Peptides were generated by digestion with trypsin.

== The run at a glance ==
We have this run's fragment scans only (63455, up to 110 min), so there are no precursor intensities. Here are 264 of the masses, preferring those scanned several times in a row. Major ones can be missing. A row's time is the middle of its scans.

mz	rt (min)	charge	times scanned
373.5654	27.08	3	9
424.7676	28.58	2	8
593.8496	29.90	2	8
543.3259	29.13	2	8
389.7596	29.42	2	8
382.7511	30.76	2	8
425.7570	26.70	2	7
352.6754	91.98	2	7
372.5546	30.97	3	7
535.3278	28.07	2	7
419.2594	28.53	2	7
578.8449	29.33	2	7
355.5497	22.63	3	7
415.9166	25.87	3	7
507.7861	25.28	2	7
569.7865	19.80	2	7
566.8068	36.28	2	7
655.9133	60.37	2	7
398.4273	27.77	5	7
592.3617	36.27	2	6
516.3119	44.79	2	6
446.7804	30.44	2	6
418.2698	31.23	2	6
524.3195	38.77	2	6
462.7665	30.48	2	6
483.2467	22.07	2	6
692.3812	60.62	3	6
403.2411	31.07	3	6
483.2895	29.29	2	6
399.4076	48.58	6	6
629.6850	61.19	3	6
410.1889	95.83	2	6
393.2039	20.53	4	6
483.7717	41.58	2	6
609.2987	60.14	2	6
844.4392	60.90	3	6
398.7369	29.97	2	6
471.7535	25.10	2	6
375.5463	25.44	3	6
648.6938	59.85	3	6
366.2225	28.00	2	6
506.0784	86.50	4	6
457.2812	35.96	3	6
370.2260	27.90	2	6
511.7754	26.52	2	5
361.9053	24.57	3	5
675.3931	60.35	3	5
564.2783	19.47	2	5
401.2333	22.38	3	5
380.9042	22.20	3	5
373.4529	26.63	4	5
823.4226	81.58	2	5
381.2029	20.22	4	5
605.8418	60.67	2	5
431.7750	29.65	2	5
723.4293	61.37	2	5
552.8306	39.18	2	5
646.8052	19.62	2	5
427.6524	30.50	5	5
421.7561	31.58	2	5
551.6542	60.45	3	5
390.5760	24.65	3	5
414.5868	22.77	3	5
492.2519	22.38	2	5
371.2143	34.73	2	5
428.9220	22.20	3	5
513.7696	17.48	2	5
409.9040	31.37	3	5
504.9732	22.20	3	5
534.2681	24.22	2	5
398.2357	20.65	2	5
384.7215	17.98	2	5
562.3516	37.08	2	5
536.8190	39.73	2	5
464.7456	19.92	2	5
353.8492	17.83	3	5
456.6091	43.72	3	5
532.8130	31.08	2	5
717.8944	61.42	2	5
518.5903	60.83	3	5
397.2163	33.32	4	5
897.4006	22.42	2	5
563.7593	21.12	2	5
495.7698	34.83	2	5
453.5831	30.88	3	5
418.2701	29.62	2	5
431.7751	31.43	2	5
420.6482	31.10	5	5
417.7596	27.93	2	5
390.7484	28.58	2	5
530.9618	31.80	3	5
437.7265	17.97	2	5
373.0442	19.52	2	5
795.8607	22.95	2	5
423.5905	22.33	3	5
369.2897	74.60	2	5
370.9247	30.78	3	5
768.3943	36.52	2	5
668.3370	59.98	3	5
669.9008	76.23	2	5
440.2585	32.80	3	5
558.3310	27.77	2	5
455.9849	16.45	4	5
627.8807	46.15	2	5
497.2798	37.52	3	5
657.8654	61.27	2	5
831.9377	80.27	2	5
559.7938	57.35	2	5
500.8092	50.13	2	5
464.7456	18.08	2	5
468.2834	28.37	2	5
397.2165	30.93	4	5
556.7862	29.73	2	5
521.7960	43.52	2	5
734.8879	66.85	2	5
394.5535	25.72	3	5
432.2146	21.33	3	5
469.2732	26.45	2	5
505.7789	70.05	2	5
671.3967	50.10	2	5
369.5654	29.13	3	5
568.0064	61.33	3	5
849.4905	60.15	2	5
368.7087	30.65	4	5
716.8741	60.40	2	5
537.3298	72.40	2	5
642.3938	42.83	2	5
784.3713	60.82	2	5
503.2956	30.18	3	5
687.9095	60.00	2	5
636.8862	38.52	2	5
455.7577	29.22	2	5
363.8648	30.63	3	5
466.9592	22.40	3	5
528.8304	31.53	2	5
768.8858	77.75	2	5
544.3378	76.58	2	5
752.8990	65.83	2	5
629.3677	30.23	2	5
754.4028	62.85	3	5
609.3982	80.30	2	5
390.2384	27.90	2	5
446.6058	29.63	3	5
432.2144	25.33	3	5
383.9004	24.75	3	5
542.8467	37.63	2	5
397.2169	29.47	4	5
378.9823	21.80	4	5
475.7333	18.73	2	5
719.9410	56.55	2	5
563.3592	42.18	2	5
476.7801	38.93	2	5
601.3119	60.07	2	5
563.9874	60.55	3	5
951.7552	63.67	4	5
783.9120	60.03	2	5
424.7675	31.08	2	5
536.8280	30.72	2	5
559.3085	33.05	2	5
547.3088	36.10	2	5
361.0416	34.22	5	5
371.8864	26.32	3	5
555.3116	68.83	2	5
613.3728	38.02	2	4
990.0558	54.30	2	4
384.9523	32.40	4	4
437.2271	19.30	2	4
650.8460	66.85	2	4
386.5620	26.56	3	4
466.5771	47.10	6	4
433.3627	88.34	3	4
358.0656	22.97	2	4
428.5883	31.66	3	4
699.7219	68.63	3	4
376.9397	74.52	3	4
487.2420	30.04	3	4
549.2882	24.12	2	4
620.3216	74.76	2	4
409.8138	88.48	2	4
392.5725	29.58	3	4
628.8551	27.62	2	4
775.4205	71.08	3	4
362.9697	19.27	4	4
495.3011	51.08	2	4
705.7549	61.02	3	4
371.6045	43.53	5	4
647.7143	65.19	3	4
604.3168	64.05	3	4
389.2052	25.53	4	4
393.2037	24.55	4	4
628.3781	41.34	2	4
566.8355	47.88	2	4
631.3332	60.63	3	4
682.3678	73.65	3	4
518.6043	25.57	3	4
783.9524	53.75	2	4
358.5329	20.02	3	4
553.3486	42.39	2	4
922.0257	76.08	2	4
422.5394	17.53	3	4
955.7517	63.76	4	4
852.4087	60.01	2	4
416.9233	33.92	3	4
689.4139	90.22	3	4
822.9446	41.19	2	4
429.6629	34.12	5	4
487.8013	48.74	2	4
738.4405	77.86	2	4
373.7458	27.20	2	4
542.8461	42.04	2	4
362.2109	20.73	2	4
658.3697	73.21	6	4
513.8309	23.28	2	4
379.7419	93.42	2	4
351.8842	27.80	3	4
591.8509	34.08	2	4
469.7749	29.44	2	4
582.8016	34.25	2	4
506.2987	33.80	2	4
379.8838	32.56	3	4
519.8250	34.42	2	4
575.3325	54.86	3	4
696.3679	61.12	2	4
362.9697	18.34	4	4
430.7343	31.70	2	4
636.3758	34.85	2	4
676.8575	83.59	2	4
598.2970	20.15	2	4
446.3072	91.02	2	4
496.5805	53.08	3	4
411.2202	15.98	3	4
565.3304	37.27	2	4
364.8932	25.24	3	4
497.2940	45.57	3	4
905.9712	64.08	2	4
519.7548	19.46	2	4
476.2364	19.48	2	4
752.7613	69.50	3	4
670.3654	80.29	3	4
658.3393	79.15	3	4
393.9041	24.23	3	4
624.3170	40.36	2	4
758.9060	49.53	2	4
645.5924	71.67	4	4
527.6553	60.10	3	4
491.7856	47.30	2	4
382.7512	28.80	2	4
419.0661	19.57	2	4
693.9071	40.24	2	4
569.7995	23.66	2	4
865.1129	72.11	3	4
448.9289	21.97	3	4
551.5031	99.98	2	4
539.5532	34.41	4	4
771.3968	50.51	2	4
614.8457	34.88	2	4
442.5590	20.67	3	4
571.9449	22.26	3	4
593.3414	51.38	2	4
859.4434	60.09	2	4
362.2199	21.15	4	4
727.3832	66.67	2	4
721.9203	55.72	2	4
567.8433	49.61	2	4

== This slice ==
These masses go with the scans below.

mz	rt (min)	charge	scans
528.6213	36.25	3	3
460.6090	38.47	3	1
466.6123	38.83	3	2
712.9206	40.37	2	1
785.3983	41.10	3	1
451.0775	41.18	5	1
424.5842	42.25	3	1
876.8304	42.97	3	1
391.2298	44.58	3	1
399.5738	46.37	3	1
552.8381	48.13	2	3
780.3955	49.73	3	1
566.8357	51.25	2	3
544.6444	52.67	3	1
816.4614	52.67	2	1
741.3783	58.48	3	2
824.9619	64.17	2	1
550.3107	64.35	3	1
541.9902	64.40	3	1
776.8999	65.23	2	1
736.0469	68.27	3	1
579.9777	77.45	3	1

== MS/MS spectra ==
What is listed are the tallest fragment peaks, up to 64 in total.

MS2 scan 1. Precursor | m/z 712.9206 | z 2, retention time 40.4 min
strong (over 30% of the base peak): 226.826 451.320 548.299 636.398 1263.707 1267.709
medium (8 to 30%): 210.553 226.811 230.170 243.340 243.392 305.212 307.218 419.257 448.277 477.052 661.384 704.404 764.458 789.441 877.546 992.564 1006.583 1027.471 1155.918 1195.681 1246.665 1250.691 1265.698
Ranked matches:
1. [TMTpro]-NELQGQK[TMTpro]	confident, 99%
Peak annotations:
intact tag 305.212
b(1) 419.257
y(1) 451.320
b(2) 548.299
y(3) 636.398
b(3) 661.384
precursor-NH3 2+ 704.404
y(4) 764.458
b(4) 789.441
y(5) 877.546
y(6) 1006.583

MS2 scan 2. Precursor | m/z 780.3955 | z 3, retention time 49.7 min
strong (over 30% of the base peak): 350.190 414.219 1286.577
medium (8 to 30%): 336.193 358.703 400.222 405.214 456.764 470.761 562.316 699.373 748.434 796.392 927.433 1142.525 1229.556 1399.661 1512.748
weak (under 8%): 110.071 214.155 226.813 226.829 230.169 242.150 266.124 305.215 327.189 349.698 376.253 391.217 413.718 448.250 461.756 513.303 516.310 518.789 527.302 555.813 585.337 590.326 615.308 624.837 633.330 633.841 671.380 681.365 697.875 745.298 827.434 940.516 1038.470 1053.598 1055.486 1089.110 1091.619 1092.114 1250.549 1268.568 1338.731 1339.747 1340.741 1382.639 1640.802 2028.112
Ranked matches:
1. [TMTpro]-AAN[Deamidated]HQIIGSSQMYATAQSR	confident, 98%
Peak annotations:
imm. H 110.071
int(QI-CO) 214.155
int(QI) 242.150
int(HQ) 266.124
intact tag 305.215
b(4) 2+ 350.190
b(1) 376.253
b(5)-H2O 2+ 405.214
b(5) 2+ 414.219
b(6)-H2O 2+ 461.756
b(6) 2+ 470.761
b(7)-NH3 2+ 518.789
b(7) 2+ 527.302
b(8) 2+ 555.813
b(3) 562.316
b(9)-H2O 2+ 590.326
y(6) 633.330
b(10)-H2O 2+ 633.841
a(4) 671.380
b(4)-H2O 681.365
b(11)-H2O 2+ 697.875
b(4) 699.373
y(7) 796.392
b(5) 827.434
y(8) 927.433
b(6) 940.516
y(9)-NH3 1038.470
b(7) 1053.598
y(9) 1055.486
y(10) 1142.525
y(11) 1229.556
y(12)-H2O 1268.568
y(12) 1286.577
y(13)-NH3 1382.639
y(13) 1399.661
y(14) 1512.748
y(15) 1640.802

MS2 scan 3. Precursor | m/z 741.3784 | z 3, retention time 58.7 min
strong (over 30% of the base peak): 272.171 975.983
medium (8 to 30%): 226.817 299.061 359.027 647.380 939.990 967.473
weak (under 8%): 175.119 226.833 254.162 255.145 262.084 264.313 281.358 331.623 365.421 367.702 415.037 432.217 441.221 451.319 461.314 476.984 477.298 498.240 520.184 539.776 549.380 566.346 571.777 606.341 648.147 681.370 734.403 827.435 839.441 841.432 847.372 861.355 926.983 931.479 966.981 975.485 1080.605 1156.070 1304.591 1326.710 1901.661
Ranked matches:
1. [TMTpro]-TAEQM[Oxidation]NFAGLSADDK[TMTpro]	fairly confident, 90%
Peak annotations:
y(4)-H2O 2+ 367.702
y(1) 451.319
b(2) 477.298
y(2) 566.346
b(3) 606.341
y(3) 681.370
b(4) 734.403
y(5) 839.441
b(6)-CH4SO 931.479

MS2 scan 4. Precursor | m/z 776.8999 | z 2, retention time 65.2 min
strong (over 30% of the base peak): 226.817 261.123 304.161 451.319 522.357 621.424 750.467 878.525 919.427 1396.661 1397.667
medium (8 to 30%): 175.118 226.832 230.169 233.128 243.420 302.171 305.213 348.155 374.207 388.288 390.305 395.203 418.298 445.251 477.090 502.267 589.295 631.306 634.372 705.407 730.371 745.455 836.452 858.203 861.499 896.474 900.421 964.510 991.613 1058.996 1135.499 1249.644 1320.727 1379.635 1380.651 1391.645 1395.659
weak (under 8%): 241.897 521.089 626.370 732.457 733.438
Ranked matches:
1. [TMTpro]-LTDAMQGLDER	confident, 99%
Peak annotations:
y(1) 175.118
y(2) 304.161
intact tag 305.213
a(1) 390.305
b(1) 418.298
y(5) 589.295
b(3) 634.372
b(4) 705.407
b(5) 836.452
y(8) 919.427
b(6) 964.510
y(10) 1135.499
b(9) 1249.644

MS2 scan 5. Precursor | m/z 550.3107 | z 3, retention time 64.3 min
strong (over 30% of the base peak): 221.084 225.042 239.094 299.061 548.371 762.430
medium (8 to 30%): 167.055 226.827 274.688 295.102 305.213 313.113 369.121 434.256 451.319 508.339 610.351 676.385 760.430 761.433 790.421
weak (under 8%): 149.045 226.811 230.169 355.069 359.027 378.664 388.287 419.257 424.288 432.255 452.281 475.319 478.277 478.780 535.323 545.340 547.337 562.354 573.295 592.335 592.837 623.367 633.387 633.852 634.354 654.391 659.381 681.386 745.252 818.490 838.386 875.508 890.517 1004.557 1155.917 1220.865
Ranked matches:
1. [TMTpro]-EIENVTNITGVR	fairly confident, 90%
Peak annotations:
intact tag 305.213
y(4) 432.255
b(1) 434.256
y(5) 545.340
b(2) 547.337
y(6) 659.381
b(3) 676.385
y(7) 760.430
b(4) 790.421
Apparently also in the isolation window: [TMTpro]-VASAEIEVPK[TMTpro] (3+, m/z 551.00): y(1) 451.319, b(2) 475.319, y(2) 548.371, b(3) 562.354, b(4) 633.387, b(5) 762.430, b(6) 875.508, b(7) 1004.557

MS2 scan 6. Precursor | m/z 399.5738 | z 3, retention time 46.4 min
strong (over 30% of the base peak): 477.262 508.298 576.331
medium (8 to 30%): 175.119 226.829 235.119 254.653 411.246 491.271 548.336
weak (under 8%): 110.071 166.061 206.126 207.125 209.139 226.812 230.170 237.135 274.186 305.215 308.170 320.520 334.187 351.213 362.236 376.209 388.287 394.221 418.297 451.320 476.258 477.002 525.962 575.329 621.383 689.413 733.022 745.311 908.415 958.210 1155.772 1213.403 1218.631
Ranked matches:
1. [TMTpro]-GDVIPHVR	confident, 99%
Peak annotations:
imm. H 110.071
y(1) 175.119
y(3) 2+ 206.126
int(PH-CO) 207.125
int(HV-CO) 209.139
int(PH) 235.119
int(HV) 237.135
y(4) 2+ 254.653
y(2) 274.186
intact tag 305.215
int(PHV) 334.187
b(1) 362.236
y(3)-NH3 394.221
y(3) 411.246
b(2) 477.262
y(4)-NH3 491.271
y(4) 508.298
a(3) 548.336
b(3) 576.331
y(5) 621.383
b(4) 689.413

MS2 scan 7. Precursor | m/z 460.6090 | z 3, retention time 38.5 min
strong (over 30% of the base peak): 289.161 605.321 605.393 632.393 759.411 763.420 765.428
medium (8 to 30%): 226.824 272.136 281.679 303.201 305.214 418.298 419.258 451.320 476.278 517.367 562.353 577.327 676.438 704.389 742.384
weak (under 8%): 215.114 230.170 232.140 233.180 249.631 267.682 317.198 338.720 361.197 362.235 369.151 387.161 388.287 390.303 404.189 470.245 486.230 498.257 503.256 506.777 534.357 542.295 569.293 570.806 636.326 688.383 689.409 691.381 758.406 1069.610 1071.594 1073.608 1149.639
Ranked matches:
1. [TMTpro]-NGEVAAT[Dehydrated]K[TMTpro]	fairly confident, 90%
Peak annotations:
y(2) 2+ 267.682
y(3) 2+ 303.201
intact tag 305.214
y(4) 2+ 338.720
b(1) 419.258
y(1) 451.320
b(2) 476.278
y(2) 534.357
a(3) 577.327
b(3) 605.321
y(3) 605.393
b(4) 704.389
b(5)-NH3 758.406

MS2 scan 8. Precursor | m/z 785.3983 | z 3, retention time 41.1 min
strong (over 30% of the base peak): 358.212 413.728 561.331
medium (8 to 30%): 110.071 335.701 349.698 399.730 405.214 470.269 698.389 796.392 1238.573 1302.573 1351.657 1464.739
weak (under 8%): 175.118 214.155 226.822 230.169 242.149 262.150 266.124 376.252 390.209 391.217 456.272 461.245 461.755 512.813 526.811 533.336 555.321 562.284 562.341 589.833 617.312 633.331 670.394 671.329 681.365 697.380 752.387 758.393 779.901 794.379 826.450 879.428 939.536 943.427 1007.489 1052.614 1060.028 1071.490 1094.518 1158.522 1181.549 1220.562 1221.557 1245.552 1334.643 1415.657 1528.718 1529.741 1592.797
Compared with scan 2, the neutral mass is about 15.01 Da heavier. Recurring here: that scan's b(1), y(6) and y(7).
Ranked matches:
1. [TMTpro]-AANHQIIGSSQM[Oxidation]YATAQSR	confident, 99%
Peak annotations:
imm. H 110.071
y(1) 175.118
int(QI-CO) 214.155
int(QI) 242.149
y(2) 262.150
int(HQ) 266.124
b(4) 2+ 349.698
b(1) 376.252
y(3) 390.209
b(5)-NH3 2+ 405.214
b(5) 2+ 413.728
y(4) 461.245
b(6)-NH3 2+ 461.755
b(6) 2+ 470.269
b(7) 2+ 526.811
a(3) 533.336
b(8) 2+ 555.321
b(3) 561.331
b(9)-H2O 2+ 589.833
y(6) 633.331
a(4) 670.394
b(4)-NH3 681.365
b(11)-H2O 2+ 697.380
b(4) 698.389
b(12) 2+ 779.901
y(7) 796.392
b(5) 826.450
y(8)-CH4SO 879.428
b(6) 939.536
y(8) 943.427
y(9)-CH4SO 1007.489
b(7) 1052.614
y(9) 1071.490
y(10)-CH4SO 1094.518
y(10) 1158.522
y(11)-CH4SO 1181.549
y(12)-CH4SO 1238.573
y(11) 1245.552
y(12) 1302.573
y(13)-CH4SO 1351.657
y(13) 1415.657
y(14)-CH4SO 1464.739
y(15)-CH4SO 1592.797

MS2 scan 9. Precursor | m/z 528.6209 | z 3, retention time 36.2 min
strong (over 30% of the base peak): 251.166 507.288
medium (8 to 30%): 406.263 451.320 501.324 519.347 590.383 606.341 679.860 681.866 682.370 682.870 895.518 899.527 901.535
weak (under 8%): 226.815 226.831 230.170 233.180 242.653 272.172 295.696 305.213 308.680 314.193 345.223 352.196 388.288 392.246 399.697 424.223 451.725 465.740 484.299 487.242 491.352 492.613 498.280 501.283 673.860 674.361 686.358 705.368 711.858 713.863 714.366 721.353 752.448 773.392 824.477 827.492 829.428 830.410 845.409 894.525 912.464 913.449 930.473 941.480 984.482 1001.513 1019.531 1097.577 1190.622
Ranked matches:
1. [TMTpro]-TIAM[Oxidation]GSSDGLRR	confident, 99%
Peak annotations:
y(4)-NH3 2+ 242.653
y(4) 2+ 251.166
intact tag 305.213
y(5) 2+ 308.680
y(2)-NH3 314.193
y(6) 2+ 352.196
b(1) 406.263
y(8) 2+ 424.223
y(4)-NH3 484.299
a(2) 491.352
y(4) 501.324
precursor-CH4SO 3+ 507.288
b(2) 519.347
b(3) 590.383
y(6)-NH3 686.358
b(11) 2+ 705.368
y(7)-NH3 773.392
y(8)-H2O 829.428
y(8)-NH3 830.410
y(9)-CH4SO 930.473
y(10)-CH4SO 1001.513
b(8)-CH4SO 1019.531

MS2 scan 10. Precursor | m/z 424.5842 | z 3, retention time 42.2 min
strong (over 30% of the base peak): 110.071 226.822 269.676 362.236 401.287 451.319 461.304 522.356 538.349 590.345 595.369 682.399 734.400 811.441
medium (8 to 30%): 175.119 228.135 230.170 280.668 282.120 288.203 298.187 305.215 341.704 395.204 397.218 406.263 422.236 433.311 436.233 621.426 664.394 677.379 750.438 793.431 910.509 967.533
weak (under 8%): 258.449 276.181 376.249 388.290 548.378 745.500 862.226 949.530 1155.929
Ranked matches:
1. [TMTpro]-GVESGHLLR	confident, 99%
Peak annotations:
imm. H 110.071
y(1) 175.119
y(4) 2+ 269.676
int(SGH) 282.120
y(2) 288.203
y(5) 2+ 298.187
intact tag 305.215
y(6) 2+ 341.704
b(1) 362.236
int(SGHL) 395.204
y(7)-H2O 2+ 397.218
y(3) 401.287
a(2) 433.311
b(6) 2+ 436.233
b(2) 461.304
y(4) 538.349
b(3) 590.345
y(5) 595.369
y(6)-H2O 664.394
b(4) 677.379
y(6) 682.399
b(5) 734.400
y(7)-H2O 793.431
y(7) 811.441
y(8) 910.509

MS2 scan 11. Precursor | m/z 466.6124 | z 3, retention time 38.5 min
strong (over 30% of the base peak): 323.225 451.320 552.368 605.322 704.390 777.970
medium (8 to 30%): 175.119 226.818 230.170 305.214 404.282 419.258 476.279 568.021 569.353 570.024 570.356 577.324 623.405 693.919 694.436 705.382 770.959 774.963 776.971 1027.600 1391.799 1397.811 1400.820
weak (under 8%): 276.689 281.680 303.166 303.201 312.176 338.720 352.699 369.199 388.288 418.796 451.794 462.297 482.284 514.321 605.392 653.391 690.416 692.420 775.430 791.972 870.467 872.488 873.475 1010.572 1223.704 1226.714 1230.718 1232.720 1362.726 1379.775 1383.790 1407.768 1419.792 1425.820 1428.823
Relative to scan 7, this peptide measures about 18.01 Da heavier. Recurring here: that scan's b(1), b(2), b(3), b(4) and y(1). Shifted by that mass, divided by the ion's charge: scan 7's y(2) to 552.368, y(2) 2+ to 276.689, y(3) to 623.405.
Ranked matches:
1. [TMTpro]-NGEVAATK[TMTpro]	confident, 99%
Peak annotations:
y(2) 2+ 276.689
y(3)-H2O 2+ 303.201
intact tag 305.214
y(4)-H2O 2+ 338.720
b(1) 419.258
y(1) 451.320
b(2) 476.279
y(2) 552.368
a(3) 577.324
b(3) 605.322
y(3)-H2O 605.392
y(3) 623.405
y(4) 694.436
b(4) 704.390
b(5) 775.430

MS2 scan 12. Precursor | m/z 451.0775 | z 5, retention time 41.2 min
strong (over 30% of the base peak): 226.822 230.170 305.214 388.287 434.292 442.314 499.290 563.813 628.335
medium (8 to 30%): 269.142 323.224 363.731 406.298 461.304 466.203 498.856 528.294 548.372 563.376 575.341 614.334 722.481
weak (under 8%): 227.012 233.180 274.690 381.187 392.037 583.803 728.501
Ranked matches:
1. AAEHGVK[TMTpro]EEIK[TMTpro]K[TMTpro]	fairly confident, 85%
2. something unlisted	doubtful, 15%
Peak annotations:
intact tag 305.214
y(1)-NH3 434.292
y(2) 2+ 442.314
b(5) 466.203
y(3) 2+ 498.856
b(7) 2+ 499.290
y(4) 2+ 563.376
b(8) 2+ 563.813
b(9) 2+ 628.335

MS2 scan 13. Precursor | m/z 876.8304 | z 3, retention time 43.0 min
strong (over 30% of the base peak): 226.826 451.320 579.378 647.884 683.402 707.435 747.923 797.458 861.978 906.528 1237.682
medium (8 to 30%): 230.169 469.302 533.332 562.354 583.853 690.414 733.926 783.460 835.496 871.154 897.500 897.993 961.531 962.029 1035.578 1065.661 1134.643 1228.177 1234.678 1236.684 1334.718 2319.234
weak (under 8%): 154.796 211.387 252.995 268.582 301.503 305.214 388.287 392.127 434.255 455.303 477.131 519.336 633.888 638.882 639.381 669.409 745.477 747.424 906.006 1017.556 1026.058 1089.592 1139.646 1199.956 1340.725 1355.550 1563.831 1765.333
Ranked matches:
1. [TMTpro]-EK[TMTpro]AQTQAEVEAQQQK[TMTpro]	confident, 99%
Peak annotations:
intact tag 305.214
b(1) 434.255
y(1) 451.320
b(3) 2+ 469.302
b(4) 2+ 533.332
y(2)-NH3 562.354
y(2) 579.378
b(5) 2+ 583.853
b(6)-H2O 2+ 638.882
b(6)-H2O 2+ M+1 639.381
b(6) 2+ 647.884
b(7) 2+ 683.402
y(3)-NH3 690.414
y(3) 707.435
b(8) 2+ 747.923
b(9) 2+ 797.458
y(4) 835.496
b(10) 2+ 861.978
precursor-NH3 3+ 871.154
b(11) 2+ 897.500
y(5) 906.528
b(12) 2+ 961.531
b(12) 2+ M+1 962.029
y(6)-H2O 1017.556
y(6) 1035.578
b(4) 1065.661
b(14) 2+ 1089.592
y(7) 1134.643
y(9) 1334.718
y(11) 1563.831

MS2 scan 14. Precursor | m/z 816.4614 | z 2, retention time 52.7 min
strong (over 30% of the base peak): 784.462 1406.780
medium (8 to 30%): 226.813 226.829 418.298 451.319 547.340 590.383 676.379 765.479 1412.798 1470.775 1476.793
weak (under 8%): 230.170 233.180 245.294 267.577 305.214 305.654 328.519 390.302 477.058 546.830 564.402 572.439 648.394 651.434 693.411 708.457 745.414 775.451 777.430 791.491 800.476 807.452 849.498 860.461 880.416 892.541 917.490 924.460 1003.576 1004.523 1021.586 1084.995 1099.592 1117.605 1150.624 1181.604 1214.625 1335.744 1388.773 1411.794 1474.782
Ranked matches:
1. [TMTpro]-IEETM[Oxidation]GSIK[TMTpro]	confident, 99%
Peak annotations:
intact tag 305.214
a(1) 390.302
b(1) 418.298
y(1) 451.319
b(2) 547.340
y(2) 564.402
a(3) 648.394
y(3) 651.434
b(3) 676.379
y(4) 708.457
b(4) 777.430
precursor-CH4SO 2+ 784.462
y(5)-CH4SO 791.491
precursor-H2O 2+ 807.452
b(5)-CH4SO 860.461
y(6)-CH4SO 892.541
b(6)-CH4SO 917.490
b(5) 924.460
b(7)-CH4SO 1004.523
y(7)-CH4SO 1021.586
b(8)-CH4SO 1117.605
y(8)-CH4SO 1150.624
b(8) 1181.604
y(8) 1214.625

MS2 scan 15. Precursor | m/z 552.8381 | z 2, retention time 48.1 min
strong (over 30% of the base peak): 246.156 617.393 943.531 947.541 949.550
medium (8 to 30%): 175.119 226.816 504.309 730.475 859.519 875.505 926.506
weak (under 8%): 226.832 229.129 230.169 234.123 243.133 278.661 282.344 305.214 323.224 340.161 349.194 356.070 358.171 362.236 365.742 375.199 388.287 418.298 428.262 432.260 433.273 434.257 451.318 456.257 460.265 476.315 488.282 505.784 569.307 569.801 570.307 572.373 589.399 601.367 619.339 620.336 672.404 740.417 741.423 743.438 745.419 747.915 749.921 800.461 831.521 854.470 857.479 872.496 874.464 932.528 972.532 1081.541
Ranked matches:
1. [TMTpro]-GAAIIEAR	confident, 99%
Peak annotations:
y(1) 175.119
y(2)-NH3 229.129
y(2) 246.156
intact tag 305.214
y(3)-NH3 358.171
b(1) 362.236
y(3) 375.199
b(2) 433.273
a(3) 476.315
y(4) 488.282
b(3) 504.309
a(4) 589.399
y(5) 601.367
b(4) 617.393
y(6) 672.404
b(5) 730.475
y(7) 743.438
a(6) 831.521
b(6) 859.519

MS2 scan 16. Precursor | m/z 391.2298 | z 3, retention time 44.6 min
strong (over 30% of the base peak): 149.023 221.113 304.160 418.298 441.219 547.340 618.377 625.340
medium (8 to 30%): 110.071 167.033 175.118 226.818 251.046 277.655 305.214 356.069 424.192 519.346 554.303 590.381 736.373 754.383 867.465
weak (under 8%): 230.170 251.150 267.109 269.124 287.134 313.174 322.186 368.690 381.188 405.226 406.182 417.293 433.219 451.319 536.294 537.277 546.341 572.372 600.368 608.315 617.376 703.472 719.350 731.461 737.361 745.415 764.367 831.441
Ranked matches:
1. [TMTpro]-LEALHER	confident, 99%
Peak annotations:
imm. H 110.071
y(1) 175.118
y(3) 2+ 221.113
int(LH) 251.150
int(HE) 267.109
y(4) 2+ 277.655
y(2)-NH3 287.134
y(2) 304.160
intact tag 305.214
y(5) 2+ 313.174
int(ALH) 322.186
y(6)-H2O 2+ 368.690
b(1) 418.298
y(3)-NH3 424.192
y(3) 441.219
a(2) 519.346
y(4)-H2O 536.294
y(4)-NH3 537.277
b(2) 547.340
y(4) 554.303
a(3) 590.381
b(3)-H2O 600.368
y(5)-NH3 608.315
b(3) 618.377
y(5) 625.340
b(4) 731.461
y(6)-H2O 736.373
y(6)-NH3 737.361
y(6) 754.383

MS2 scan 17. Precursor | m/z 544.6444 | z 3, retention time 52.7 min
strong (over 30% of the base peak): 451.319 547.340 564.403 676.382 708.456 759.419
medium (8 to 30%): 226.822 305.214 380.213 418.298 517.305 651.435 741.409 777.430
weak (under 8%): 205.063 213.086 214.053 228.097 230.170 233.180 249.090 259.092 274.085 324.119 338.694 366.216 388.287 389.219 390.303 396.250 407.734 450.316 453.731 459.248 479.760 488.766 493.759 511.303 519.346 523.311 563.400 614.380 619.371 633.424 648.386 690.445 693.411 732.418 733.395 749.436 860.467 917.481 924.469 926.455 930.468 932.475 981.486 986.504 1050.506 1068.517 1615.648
Same neutral mass as scan 14, at another charge and at about the same time. Shared peaks include scan 14's b(2), b(3), b(4), b(5), y(1), y(2), y(3) and y(4).
Ranked matches:
1. [TMTpro]-IEETM[Oxidation]GSIK[TMTpro]	confident, 99%
Peak annotations:
int(M[Oxidation]G) 205.063
int(TM[Oxidation]) 249.090
int(EE) 259.092
intact tag 305.214
a(1) 390.303
b(1) 418.298
y(1) 451.319
a(2) 519.346
precursor-CH4SO 3+ 523.311
b(2) 547.340
y(2) 564.403
y(3)-H2O 633.424
a(3) 648.386
y(3) 651.435
b(3) 676.382
y(4)-H2O 690.445
y(4) 708.456
a(4) 749.436
b(4)-H2O 759.419
b(4) 777.430
b(5)-CH4SO 860.467
b(5) 924.469
b(6) 981.486
b(7)-H2O 1050.506
b(7) 1068.517

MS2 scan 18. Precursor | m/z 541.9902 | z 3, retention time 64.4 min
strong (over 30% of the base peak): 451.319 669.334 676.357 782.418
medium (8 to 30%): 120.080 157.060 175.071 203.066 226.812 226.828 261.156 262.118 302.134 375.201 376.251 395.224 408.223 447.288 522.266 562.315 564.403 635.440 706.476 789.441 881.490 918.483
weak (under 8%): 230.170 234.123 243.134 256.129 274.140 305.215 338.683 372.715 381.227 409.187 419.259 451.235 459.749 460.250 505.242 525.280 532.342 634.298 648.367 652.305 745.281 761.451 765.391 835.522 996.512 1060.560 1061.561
Ranked matches:
1. [TMTpro]-AADNLEAAIK[TMTpro]	confident, 99%
Peak annotations:
int(LE) 243.134
intact tag 305.215
b(1) 376.251
b(2) 447.288
y(1) 451.319
b(3) 562.315
y(2) 564.403
y(3) 635.440
a(4) 648.367
b(4) 676.357
y(4) 706.476
a(5) 761.451
b(5) 789.441
y(5) 835.522
b(6) 918.483
b(8) 1060.560
b(8) M+1 1061.561

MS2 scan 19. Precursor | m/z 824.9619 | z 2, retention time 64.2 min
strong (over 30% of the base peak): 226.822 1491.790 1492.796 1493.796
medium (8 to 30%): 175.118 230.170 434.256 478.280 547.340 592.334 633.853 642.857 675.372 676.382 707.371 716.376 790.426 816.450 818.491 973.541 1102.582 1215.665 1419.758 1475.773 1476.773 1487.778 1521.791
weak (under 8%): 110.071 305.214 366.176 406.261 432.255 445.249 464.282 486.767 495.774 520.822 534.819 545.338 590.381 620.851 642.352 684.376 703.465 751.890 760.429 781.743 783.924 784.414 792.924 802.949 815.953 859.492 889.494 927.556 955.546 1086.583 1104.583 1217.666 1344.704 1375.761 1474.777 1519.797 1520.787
Same neutral mass as scan 5, at another charge and at about the same time. Recurring here: that scan's b(1), b(2), b(3), b(4), y(4), y(5) and y(7).
Ranked matches:
1. [TMTpro]-EIENVTNITGVR	confident, 99%
Peak annotations:
y(1) 175.118
intact tag 305.214
a(1) 406.261
y(4) 432.255
b(1) 434.256
y(5) 545.338
b(2) 547.340
y(6)-NH3 642.352
b(3) 676.382
y(7) 760.429
b(4) 790.426
precursor-H2O 2+ 815.953
precursor-NH3 2+ 816.450
y(8) 859.492
b(5) 889.494
y(9) 973.541
y(10) 1102.582
b(7) 1104.583
y(11) 1215.665
b(8) 1217.666

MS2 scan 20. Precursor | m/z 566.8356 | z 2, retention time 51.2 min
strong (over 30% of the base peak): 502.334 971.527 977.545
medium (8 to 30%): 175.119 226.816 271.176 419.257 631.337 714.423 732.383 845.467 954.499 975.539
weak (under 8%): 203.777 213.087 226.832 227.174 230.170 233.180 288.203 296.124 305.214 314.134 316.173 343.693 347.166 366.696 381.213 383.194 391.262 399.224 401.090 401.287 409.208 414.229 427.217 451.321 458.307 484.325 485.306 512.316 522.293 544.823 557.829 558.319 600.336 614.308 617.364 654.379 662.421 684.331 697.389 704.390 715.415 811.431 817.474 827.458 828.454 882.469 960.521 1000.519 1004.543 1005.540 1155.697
Ranked matches:
1. [TMTpro]-NPDTLIR	fairly confident, 95%
Peak annotations:
y(1) 175.119
int(PD) 213.087
int(LI) 227.174
y(2)-NH3 271.176
y(2) 288.203
int(PDT-H2O) 296.124
intact tag 305.214
int(PDT) 314.134
a(1) 391.262
y(3) 401.287
b(1) 419.257
int(PDTL) 427.217
y(4)-H2O 484.325
y(4)-NH3 485.306
y(4) 502.334
precursor-H2O 2+ 557.829
precursor-NH3 2+ 558.319
y(5)-NH3 600.336
b(3)-NH3 614.308
y(5) 617.364
b(3) 631.337
y(6)-NH3 697.389
a(4) 704.390
b(4) 732.383
a(5) 817.474
b(5)-H2O 827.458
b(5) 845.467

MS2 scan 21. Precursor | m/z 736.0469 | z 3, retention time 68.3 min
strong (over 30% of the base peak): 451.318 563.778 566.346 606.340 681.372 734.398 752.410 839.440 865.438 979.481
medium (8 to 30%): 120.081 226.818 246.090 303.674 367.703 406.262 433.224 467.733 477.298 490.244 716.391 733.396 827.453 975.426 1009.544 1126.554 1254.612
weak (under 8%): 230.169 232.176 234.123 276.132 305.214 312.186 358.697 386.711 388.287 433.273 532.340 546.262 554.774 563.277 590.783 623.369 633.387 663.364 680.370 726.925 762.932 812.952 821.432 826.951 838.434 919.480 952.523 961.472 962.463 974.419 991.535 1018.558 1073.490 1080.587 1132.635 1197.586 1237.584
Relative to scan 3, this peptide measures about 15.99 Da lighter. Shared peaks include that scan's b(2), b(3), b(4), y(1), y(2), y(3) and y(5).
Ranked matches:
1. [TMTpro]-TAEQMNFAGLSADDK[TMTpro]	confident, 99%
Peak annotations:
imm. F 120.081
int(MN) 246.090
int(FAG) 276.132
intact tag 305.214
y(4)-H2O 2+ 367.703
b(1) 406.262
y(1) 451.318
b(2) 477.298
y(2) 566.346
b(3) 606.340
y(3)-H2O 663.364
y(3) 681.372
b(4)-H2O 716.391
b(4) 734.398
y(4) 752.410
y(5)-H2O 821.432
y(5) 839.440
b(5) 865.438
y(6) 952.523
b(6)-H2O 961.472
b(6)-NH3 962.463
b(6) 979.481
y(7)-H2O 991.535
y(7) 1009.544
y(8) 1080.587
b(7) 1126.554
b(8) 1197.586
b(9)-NH3 1237.584
b(9) 1254.612

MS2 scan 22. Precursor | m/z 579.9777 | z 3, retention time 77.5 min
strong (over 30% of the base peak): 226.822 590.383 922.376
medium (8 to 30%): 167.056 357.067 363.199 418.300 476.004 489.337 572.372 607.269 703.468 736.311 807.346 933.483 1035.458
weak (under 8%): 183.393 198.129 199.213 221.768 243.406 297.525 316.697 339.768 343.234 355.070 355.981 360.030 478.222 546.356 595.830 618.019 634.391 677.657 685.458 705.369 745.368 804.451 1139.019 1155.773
Ranked matches:
1. [TMTpro]-LATIIDAEEDSTR	confident, 99%
Peak annotations:
y(3) 363.199
b(1) 418.300
y(4) 478.222
b(2) 489.337
b(3)-H2O 572.372
b(3) 590.383
y(5) 607.269
b(4)-H2O 685.458
b(4) 703.468
y(6) 736.311
y(7) 807.346
y(8) 922.376
y(9) 1035.458

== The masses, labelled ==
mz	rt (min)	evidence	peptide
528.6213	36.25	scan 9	[TMTpro]-TIAM[Oxidation]GSSDGLRR
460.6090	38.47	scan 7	[TMTpro]-NGEVAAT[Dehydrated]K[TMTpro]
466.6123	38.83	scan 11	[TMTpro]-NGEVAATK[TMTpro]
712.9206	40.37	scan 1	[TMTpro]-NELQGQK[TMTpro]
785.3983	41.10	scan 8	[TMTpro]-AANHQIIGSSQM[Oxidation]YATAQSR
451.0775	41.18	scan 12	AAEHGVK[TMTpro]EEIK[TMTpro]K[TMTpro]
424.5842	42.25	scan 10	[TMTpro]-GVESGHLLR
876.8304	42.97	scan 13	[TMTpro]-EK[TMTpro]AQTQAEVEAQQQK[TMTpro]
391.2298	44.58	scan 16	[TMTpro]-LEALHER
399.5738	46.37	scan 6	[TMTpro]-GDVIPHVR
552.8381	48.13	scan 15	[TMTpro]-GAAIIEAR
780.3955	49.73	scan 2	[TMTpro]-AAN[Deamidated]HQIIGSSQMYATAQSR
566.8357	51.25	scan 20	[TMTpro]-NPDTLIR
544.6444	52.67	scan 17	[TMTpro]-IEETM[Oxidation]GSIK[TMTpro]
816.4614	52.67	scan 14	[TMTpro]-IEETM[Oxidation]GSIK[TMTpro]
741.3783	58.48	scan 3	[TMTpro]-TAEQM[Oxidation]NFAGLSADDK[TMTpro]
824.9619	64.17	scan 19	[TMTpro]-EIENVTNITGVR
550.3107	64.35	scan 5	[TMTpro]-EIENVTNITGVR
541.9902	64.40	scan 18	[TMTpro]-AADNLEAAIK[TMTpro]
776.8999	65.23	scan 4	[TMTpro]-LTDAMQGLDER
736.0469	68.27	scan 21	[TMTpro]-TAEQMNFAGLSADDK[TMTpro]
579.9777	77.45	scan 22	[TMTpro]-LATIIDAEEDSTR